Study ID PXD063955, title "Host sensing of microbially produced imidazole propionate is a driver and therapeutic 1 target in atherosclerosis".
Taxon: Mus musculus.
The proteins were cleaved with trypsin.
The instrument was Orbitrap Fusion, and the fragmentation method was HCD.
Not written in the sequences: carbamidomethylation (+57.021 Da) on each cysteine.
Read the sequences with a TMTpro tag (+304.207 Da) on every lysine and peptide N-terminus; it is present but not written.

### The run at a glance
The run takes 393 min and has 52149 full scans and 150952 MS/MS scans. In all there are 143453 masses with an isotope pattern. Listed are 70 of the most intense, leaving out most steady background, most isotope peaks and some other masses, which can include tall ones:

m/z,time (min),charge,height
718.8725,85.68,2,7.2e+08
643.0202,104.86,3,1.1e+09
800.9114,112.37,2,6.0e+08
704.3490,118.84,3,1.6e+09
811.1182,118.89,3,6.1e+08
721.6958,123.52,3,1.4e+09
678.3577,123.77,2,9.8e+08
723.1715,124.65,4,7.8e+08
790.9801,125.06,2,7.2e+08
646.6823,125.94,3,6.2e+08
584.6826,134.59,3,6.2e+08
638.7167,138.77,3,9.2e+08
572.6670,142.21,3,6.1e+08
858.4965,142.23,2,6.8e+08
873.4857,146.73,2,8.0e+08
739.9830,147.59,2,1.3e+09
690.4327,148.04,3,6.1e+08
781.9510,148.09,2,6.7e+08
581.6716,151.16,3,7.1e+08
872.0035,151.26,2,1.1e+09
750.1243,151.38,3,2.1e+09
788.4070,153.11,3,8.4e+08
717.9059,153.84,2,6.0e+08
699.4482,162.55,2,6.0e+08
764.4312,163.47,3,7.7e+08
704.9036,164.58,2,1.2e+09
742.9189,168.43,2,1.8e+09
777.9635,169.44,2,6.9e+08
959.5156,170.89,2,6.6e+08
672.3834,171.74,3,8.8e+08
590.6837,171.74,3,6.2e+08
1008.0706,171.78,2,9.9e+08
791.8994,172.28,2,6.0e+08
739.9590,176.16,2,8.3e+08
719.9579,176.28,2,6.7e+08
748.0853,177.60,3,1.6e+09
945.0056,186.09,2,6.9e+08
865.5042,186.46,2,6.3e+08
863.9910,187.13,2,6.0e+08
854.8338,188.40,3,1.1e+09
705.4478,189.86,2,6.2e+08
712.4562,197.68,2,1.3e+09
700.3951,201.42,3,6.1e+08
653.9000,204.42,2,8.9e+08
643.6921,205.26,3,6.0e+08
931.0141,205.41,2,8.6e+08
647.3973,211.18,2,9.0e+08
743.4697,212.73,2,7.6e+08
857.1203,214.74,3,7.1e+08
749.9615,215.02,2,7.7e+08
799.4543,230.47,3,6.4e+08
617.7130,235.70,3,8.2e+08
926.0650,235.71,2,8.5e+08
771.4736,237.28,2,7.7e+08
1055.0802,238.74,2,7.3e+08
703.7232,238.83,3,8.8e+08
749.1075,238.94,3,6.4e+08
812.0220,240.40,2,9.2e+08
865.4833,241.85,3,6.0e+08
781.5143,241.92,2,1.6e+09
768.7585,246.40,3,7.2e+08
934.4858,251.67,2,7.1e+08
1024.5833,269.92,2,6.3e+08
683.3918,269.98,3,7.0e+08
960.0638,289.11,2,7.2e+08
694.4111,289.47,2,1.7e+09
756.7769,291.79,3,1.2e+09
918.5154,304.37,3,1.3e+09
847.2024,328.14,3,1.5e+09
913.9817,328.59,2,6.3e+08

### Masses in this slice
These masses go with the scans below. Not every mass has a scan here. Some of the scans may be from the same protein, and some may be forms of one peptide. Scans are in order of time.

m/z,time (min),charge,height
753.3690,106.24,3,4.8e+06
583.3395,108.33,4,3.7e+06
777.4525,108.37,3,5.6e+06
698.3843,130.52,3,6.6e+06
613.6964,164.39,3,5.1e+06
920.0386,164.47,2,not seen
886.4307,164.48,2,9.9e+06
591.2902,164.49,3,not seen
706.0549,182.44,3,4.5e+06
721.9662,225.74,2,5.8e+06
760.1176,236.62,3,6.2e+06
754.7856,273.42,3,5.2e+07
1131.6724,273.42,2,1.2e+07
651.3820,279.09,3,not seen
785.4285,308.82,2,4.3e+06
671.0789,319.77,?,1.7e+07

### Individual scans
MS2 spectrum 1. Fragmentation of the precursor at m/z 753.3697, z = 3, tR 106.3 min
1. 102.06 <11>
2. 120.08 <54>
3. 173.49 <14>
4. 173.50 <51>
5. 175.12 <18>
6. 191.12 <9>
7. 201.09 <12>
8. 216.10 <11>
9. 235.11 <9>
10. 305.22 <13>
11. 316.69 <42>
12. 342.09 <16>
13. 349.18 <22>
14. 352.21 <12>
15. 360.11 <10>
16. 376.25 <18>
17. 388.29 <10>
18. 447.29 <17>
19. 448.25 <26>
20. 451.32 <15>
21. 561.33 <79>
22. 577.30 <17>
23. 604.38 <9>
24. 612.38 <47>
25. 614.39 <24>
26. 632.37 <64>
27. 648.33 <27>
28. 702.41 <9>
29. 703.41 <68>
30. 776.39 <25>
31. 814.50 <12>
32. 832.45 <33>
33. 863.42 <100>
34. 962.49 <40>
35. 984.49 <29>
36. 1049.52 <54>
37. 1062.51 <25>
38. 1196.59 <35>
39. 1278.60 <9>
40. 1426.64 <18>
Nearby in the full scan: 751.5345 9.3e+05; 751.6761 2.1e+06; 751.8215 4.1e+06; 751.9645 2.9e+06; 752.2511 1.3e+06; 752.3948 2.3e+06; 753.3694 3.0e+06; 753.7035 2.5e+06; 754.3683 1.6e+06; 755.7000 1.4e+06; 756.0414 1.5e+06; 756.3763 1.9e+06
Fragment ions: no ion series assigned
Sequences that fit: unknown

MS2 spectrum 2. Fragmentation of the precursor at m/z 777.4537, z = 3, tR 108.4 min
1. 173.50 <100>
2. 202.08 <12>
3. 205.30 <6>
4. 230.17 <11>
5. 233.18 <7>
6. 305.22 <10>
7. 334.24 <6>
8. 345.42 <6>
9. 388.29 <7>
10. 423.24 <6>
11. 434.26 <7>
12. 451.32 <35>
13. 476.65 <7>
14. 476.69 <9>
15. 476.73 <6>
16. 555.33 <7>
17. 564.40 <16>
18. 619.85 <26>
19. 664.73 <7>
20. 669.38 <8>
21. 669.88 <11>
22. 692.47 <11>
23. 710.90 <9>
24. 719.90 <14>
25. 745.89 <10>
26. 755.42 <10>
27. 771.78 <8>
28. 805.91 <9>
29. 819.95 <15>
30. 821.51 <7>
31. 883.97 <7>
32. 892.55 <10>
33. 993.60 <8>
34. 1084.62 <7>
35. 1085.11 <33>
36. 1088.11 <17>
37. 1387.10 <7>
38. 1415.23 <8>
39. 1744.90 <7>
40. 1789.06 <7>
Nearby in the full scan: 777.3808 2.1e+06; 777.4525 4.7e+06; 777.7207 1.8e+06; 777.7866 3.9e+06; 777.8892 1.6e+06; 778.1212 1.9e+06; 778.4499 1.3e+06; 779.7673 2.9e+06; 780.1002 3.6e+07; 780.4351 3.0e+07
Fragment ions: 305.22 cleaved tag, 434.26 b1, 451.32 y1, 555.33 b4^2, 564.40 y2, 619.85 b5^2, 669.38 b6^2, 669.88 b6^2 iso1, 692.47 y3, 710.90 b7-H2O^2, 719.90 b7^2, 755.42 b8^2, 771.78 p-NH3^3, 819.95 b9^2, 821.51 y4, 883.97 b10^2, 892.55 y5, 993.60 y6
Sequences that fit:
1) ENKEEVTAEQLK (0.99)

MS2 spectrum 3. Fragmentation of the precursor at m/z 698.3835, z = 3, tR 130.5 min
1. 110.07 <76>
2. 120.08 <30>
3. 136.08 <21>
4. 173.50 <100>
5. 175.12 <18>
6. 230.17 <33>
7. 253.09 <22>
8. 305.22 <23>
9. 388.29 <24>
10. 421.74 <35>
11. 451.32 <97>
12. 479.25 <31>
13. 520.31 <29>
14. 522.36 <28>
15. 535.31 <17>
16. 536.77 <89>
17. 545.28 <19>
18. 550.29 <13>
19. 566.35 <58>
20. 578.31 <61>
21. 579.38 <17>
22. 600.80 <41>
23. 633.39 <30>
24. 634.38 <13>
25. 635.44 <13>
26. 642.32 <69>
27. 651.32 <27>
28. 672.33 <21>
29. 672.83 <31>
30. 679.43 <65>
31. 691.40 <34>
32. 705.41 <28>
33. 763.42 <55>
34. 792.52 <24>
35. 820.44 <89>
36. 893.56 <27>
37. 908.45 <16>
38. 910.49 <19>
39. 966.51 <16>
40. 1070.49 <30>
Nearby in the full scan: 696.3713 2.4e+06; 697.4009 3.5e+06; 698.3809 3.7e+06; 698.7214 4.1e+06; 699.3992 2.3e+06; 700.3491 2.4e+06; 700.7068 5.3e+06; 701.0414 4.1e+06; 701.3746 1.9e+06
Fragment ions: 110.07 immonium H, 253.09 internal HD, 305.22 cleaved tag, 451.32 y1, 479.25 b6^2, 536.77 b7^2, 566.35 y2, 578.31 b3, 600.80 b8^2, 642.32 b9-H2O^2, 651.32 b9^2, 679.43 y3, 691.40 b4, 792.52 y4, 820.44 b5, 893.56 y5
Sequences that fit:
1) SADLEHDQTLLDK (0.99)

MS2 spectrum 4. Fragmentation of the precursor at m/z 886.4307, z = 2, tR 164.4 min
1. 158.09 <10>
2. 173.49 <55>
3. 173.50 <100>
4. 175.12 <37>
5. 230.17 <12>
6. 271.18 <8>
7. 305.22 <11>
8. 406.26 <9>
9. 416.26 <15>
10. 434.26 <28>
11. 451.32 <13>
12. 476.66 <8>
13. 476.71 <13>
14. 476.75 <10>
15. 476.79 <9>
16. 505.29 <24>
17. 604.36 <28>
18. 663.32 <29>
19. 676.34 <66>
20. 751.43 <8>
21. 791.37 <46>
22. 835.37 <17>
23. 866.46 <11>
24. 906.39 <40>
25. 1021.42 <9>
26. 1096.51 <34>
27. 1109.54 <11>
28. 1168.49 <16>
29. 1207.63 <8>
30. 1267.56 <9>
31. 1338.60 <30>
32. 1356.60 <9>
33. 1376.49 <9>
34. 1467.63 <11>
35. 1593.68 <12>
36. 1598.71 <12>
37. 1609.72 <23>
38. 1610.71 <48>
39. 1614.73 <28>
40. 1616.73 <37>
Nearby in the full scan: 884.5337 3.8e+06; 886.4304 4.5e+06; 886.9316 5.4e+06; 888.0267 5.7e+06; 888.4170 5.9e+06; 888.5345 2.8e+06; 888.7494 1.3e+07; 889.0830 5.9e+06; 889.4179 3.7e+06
Fragment ions: 158.09 y1-NH3, 175.12 y1, 271.18 y2-NH3, 305.22 cleaved tag, 406.26 a1, 416.26 y3, 434.26 b1, 505.29 b2, 604.36 b3, 676.34 y5, 751.43 b4, 791.37 y6, 866.46 b5, 906.39 y7, 1021.42 y8, 1096.51 b7, 1168.49 y9, 1267.56 y10, 1338.60 y11, 1356.60 b9, 1467.63 b10-NH3
Sequences that fit:
1) EAVFDDDMEQLR (0.99)

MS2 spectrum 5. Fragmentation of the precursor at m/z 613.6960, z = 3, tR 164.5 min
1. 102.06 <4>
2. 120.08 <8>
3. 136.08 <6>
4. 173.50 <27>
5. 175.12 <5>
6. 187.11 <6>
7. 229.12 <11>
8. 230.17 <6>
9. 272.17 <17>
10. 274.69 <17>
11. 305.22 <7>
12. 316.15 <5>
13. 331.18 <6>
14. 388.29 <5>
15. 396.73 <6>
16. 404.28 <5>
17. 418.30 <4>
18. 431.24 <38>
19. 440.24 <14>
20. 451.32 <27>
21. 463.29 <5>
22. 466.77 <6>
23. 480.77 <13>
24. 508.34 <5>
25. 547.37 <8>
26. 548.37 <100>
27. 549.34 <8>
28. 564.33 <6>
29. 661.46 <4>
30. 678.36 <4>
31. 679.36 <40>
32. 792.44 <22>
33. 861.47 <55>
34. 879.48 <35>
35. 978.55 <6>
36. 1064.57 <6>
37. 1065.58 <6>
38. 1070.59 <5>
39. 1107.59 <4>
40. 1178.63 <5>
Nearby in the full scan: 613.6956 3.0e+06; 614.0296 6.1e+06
Fragment ions: 102.06 immonium E, 187.11 internal SV, 229.12 internal DL, 274.69 y2^2, 305.22 cleaved tag, 316.15 internal DLS, 451.32 y1, 463.29 b2, 548.37 y2, 564.33 b3, 661.46 y3, 679.36 b4, 792.44 b5, 861.47 b6-H2O, 879.48 b6, 978.55 b7, 1107.59 b8, 1178.63 b9
Sequences that fit:
1) GTTDLSVEALPK (0.99)

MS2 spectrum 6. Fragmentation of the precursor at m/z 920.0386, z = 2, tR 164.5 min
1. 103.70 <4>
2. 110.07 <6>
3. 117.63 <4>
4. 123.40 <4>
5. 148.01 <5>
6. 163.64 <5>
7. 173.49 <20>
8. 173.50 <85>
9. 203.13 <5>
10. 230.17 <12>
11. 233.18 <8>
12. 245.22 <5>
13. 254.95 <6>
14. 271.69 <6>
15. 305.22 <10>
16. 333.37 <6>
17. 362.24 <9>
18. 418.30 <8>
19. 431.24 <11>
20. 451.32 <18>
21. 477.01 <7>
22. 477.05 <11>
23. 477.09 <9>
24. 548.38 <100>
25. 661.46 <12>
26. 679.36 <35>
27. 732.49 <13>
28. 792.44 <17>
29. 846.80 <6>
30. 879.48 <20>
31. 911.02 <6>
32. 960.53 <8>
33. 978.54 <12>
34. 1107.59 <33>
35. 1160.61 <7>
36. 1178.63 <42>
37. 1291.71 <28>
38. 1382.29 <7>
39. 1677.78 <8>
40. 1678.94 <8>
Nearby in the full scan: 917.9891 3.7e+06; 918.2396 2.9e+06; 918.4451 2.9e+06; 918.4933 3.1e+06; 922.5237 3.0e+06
The same neutral mass as scan 5, at another charge and at about the same time. Shared peaks include scan 5's b5, b6, b7, b8, b9, y1, y2 and y3.
Fragment ions: 305.22 cleaved tag, 362.24 b1, 451.32 y1, 548.38 y2, 661.46 y3, 679.36 b4, 732.49 y4, 792.44 b5, 879.48 b6, 960.53 b7-H2O, 978.54 b7, 1107.59 b8, 1160.61 b9-H2O, 1178.63 b9, 1291.71 b10
Sequences that fit:
1) GTTDLSVEALPK (0.99)

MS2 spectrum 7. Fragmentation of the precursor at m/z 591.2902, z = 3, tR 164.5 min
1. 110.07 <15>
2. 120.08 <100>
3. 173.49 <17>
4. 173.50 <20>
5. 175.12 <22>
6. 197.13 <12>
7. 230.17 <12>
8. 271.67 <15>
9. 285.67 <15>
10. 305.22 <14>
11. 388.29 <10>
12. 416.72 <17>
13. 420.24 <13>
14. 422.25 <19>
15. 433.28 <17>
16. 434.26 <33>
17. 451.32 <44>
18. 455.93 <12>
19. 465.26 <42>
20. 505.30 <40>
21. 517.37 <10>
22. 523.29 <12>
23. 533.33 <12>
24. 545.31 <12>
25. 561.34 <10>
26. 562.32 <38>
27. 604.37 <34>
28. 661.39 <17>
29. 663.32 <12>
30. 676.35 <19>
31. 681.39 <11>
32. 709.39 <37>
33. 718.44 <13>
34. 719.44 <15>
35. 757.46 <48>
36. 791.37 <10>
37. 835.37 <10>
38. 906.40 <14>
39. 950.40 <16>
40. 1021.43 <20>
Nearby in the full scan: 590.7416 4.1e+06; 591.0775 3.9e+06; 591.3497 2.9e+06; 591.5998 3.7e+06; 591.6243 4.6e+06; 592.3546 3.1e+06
Same neutral mass as scan 4, in a different charge state and at about the same time. Shared peaks include scan 4's b1, b2, b3, y1, y5, y6, y7 and y8.
Fragment ions: 120.08 immonium F, 175.12 y1, 305.22 cleaved tag, 434.26 b1, 505.30 b2, 545.31 y4, 604.37 b3, 676.35 y5, 791.37 y6, 906.40 y7, 1021.43 y8
Sequences that fit:
1) EAVFDDDMEQLR (0.99)

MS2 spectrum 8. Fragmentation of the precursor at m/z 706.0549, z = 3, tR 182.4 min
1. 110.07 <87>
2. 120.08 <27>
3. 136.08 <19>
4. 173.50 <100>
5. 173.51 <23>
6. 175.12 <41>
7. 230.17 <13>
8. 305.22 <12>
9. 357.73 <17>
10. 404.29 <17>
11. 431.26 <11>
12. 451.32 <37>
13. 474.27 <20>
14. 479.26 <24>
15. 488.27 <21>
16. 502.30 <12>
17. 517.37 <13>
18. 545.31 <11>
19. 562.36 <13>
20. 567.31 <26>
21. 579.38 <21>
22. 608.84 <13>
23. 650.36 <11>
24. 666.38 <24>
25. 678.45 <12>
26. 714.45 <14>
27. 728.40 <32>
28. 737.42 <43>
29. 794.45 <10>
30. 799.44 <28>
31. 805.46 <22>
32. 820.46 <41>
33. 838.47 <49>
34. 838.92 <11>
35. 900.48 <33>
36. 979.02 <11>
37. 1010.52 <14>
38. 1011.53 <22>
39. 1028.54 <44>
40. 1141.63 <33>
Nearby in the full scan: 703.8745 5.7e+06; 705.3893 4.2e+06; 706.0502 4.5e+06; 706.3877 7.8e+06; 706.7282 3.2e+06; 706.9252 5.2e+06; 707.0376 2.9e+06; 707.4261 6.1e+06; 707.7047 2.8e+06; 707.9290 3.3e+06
Fragment ions: 110.07 immonium H, 120.08 immonium F, 175.12 y1, 305.22 cleaved tag, 479.26 b6-H2O^2, 488.27 b6^2, 502.30 y4, 567.31 b2, 608.84 b8^2, 650.36 b9-H2O^2, 666.38 b3, 728.40 y6, 737.42 b4, 799.44 y7, 820.46 b5-H2O, 838.47 b5, 900.48 y8, 1010.52 y9-H2O, 1028.54 y9, 1141.63 y10
Sequences that fit:
1) FDVATHLQTAPELVDR (0.90)

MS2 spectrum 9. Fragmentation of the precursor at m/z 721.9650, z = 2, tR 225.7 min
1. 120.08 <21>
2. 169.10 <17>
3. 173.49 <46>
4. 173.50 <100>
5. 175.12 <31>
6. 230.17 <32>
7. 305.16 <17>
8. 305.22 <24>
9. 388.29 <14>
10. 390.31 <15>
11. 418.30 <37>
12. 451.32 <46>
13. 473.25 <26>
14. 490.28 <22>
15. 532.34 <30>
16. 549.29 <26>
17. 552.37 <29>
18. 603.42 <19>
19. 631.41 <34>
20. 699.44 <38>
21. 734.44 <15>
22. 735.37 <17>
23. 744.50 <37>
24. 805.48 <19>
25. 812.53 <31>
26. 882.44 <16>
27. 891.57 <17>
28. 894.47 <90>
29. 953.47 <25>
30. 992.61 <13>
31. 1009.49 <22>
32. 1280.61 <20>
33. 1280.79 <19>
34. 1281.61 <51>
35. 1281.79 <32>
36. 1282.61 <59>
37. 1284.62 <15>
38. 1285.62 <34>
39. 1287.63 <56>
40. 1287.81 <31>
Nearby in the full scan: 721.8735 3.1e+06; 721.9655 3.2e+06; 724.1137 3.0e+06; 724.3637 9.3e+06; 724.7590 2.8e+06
Fragment ions: 120.08 immonium F, 305.22 cleaved tag, 390.31 a1, 418.30 b1, 451.32 y1, 532.34 b2, 552.37 y2, 603.42 a3, 631.41 b3, 699.44 y3, 744.50 b4, 812.53 y4, 891.57 b5, 992.61 b6
Sequences that fit:
1) LNVIFTK (0.99)

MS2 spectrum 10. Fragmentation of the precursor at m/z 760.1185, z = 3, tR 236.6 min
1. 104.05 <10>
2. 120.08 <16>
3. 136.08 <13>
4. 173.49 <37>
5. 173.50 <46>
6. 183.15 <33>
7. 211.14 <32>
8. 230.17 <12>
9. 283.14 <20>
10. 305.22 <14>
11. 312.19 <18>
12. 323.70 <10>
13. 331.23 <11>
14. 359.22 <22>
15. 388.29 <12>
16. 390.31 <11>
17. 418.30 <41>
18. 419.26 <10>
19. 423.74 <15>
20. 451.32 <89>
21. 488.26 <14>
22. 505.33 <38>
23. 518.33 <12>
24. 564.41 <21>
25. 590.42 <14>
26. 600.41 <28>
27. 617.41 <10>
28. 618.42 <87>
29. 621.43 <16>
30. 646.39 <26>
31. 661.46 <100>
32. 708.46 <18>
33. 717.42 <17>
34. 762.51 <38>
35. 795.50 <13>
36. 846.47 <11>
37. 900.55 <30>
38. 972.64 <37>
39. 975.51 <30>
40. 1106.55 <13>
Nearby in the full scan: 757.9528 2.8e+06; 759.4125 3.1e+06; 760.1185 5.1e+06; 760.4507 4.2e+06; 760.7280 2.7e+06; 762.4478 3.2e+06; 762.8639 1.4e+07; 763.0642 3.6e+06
Fragment ions: 104.05 immonium M, 183.15 internal LP-CO, 211.14 internal LP, 283.14 internal PGQ, 305.22 cleaved tag, 312.19 internal TPI, 331.23 y3^2, 390.31 a1, 418.30 b1, 451.32 y1, 505.33 b2, 564.41 y2, 590.42 a3, 600.41 b3-H2O, 618.42 b3, 661.46 y3, 762.51 y4, 900.55 b6, 972.64 y6
Sequences that fit:
1) ISLPGQM(+15.99)TGTPITPLK (0.99)

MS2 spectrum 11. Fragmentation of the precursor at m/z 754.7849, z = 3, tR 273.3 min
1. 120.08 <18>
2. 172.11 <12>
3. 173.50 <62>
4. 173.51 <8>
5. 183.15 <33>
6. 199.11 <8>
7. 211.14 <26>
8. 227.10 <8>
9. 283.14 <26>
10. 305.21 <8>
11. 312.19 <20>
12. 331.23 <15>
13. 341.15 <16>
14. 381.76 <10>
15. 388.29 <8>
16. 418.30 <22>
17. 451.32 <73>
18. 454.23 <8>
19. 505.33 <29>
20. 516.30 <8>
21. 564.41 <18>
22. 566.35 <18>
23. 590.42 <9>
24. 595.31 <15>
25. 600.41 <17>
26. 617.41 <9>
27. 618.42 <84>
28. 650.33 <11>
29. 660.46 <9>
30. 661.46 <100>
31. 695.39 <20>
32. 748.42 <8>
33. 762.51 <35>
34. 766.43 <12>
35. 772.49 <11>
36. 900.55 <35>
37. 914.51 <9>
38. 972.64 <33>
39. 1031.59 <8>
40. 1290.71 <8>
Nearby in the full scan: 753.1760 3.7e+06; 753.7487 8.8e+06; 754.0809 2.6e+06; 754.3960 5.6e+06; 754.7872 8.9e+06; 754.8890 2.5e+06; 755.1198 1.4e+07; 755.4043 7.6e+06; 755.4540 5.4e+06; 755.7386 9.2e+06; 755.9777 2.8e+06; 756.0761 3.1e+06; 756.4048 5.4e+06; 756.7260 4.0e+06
Compared with scan 10, this peptide measures about 16.00 Da lighter. The peaks in common include that scan's b3, b6, y1, y2, y3, y3^2, y4 and y6.
Fragment ions: 183.15 internal LP-CO, 199.11 internal TP, 211.14 internal LP, 283.14 internal PGQ, 305.21 cleaved tag, 312.19 internal TPI, 331.23 y3^2, 381.76 y4^2, 418.30 b1, 451.32 y1, 505.33 b2, 564.41 y2, 590.42 a3, 600.41 b3-H2O, 618.42 b3, 661.46 y3, 762.51 y4, 772.49 b5, 900.55 b6, 914.51 y15-NH3^2, 972.64 y6, 1031.59 b7, 1290.71 b10
Sequences that fit:
1) ISLPGQMTGTPITPLK (0.99)

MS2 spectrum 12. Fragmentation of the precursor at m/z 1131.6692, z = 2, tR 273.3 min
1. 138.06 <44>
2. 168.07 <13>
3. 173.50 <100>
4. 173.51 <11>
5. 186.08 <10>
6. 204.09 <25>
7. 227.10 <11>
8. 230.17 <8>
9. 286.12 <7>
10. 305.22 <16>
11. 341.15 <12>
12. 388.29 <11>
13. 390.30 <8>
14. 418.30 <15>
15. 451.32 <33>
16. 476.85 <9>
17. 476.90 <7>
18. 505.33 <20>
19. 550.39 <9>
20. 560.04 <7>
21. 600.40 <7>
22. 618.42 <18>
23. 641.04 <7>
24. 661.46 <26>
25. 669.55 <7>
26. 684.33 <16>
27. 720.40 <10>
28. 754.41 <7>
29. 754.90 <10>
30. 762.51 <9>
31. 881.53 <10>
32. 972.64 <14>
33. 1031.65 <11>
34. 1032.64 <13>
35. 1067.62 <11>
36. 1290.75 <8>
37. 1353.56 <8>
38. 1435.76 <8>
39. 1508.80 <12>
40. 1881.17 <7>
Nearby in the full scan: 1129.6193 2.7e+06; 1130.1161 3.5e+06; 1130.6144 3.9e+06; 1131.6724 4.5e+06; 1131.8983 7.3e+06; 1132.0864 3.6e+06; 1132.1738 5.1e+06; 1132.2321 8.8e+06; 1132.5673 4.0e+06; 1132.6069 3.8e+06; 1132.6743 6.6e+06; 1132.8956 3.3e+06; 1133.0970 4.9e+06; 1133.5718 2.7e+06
Same neutral mass as scan 11, at another charge and at about the same time. The peaks in common include scan 11's b1, b2, b3, y1, y3, y4 and y6.
Fragment ions: 305.22 cleaved tag, 390.30 a1, 418.30 b1, 451.32 y1, 505.33 b2, 600.40 b3-H2O, 618.42 b3, 661.46 y3, 762.51 y4, 972.64 y6
Sequences that fit:
1) ISLPGQMTGTPITPLK (0.90)

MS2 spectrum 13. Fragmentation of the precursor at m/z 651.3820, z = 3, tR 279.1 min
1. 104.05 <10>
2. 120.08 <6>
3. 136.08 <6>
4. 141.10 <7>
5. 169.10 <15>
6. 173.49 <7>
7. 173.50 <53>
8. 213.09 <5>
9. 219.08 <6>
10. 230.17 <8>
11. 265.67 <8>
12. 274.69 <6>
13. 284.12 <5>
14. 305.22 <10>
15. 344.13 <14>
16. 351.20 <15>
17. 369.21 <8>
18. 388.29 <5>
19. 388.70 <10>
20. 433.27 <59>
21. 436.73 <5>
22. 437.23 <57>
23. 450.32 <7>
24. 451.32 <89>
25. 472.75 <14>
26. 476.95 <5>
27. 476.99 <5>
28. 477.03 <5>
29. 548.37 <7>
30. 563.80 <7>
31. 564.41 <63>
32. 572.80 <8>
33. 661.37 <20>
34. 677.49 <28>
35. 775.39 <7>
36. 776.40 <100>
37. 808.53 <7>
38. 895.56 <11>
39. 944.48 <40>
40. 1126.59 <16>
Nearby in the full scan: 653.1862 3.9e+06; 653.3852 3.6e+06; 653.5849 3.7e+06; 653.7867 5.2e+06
Fragment ions: 104.05 immonium M, 141.10 internal PA-CO, 169.10 internal PA, 213.09 internal DP, 219.08 internal SM, 284.12 internal DPA, 305.22 cleaved tag, 344.13 internal PMD, 369.21 internal PALS, 433.27 b1, 451.32 y1, 564.41 y2, 661.37 b3, 677.49 y3, 776.40 b4, 808.53 y4, 895.56 y5, 944.48 b6, 1126.59 b8-H2O
Sequences that fit:
1) QPMDPALSMLIK (0.99)

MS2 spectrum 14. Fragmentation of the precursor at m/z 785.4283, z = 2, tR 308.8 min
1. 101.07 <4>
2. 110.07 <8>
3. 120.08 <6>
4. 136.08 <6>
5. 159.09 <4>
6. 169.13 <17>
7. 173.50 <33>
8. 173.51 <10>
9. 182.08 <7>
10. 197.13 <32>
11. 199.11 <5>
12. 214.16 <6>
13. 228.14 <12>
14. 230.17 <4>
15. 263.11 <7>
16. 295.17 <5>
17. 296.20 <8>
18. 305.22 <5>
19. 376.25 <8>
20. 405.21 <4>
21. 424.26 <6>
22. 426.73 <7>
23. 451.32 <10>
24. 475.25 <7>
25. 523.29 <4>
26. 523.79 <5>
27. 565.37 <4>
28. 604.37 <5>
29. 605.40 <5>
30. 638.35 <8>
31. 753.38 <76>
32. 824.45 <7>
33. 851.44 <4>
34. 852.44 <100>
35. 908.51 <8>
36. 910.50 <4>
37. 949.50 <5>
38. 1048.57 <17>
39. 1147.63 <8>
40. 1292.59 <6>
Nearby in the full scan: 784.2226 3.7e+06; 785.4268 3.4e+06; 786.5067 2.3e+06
Fragment ions: 101.07 immonium Q, 120.08 immonium F, 136.08 immonium Y, 169.13 internal VP-CO, 182.08 y1, 197.13 internal VP, 228.14 internal VQ, 295.17 y2, 296.20 internal VPV, 305.22 cleaved tag, 376.25 b1, 405.21 y3-H2O, 424.26 internal PVVQ, 638.35 b3, 753.38 b4, 824.45 a5, 852.44 b5, 949.50 b6, 1048.57 b7, 1147.63 b8
Sequences that fit:
1) AFDDVPVVQIY (0.99)

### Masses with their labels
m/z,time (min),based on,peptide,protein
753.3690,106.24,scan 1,unknown,-
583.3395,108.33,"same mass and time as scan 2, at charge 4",ENKEEVTAEQLK,Utp11
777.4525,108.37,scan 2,ENKEEVTAEQLK,Utp11
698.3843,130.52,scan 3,SADLEHDQTLLDK,Clasp1
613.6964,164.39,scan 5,GTTDLSVEALPK,Esf1
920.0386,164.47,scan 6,GTTDLSVEALPK,Esf1
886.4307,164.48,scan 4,EAVFDDDMEQLR,Clasp1
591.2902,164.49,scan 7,EAVFDDDMEQLR,Clasp1
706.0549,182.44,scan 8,FDVATHLQTAPELVDR,Utp11
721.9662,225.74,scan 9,LNVIFTK,Clasp1
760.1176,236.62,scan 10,ISLPGQM(+15.99)TGTPITPLK,Gorasp2
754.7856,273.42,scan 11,ISLPGQMTGTPITPLK,Gorasp2
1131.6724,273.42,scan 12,ISLPGQMTGTPITPLK,Gorasp2
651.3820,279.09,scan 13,QPMDPALSMLIK,Esf1
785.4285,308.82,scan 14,AFDDVPVVQIY,Clasp1
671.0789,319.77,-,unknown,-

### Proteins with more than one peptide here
- Scans 2 and 8: 2 peptides of Probable U3 small nucleolar RNA-associated protein 11 (Utp11, Q9CZJ1). These scans cover residues 84-95 and 149-164 of its 253 residues.
- Scans 3, 4, 7, 9 and 14: 4 peptides of CLIP-associating protein 1 (Clasp1, Q80TV8). These scans cover residues 37-49, 216-222, 305-315 and 1280-1291 of its 1535 residues.
- Scans 5, 6 and 13: 2 peptides of ESF1 homolog (Esf1, Q3V1V3). These scans cover residues 173-184 and 816-827 of its 845 residues.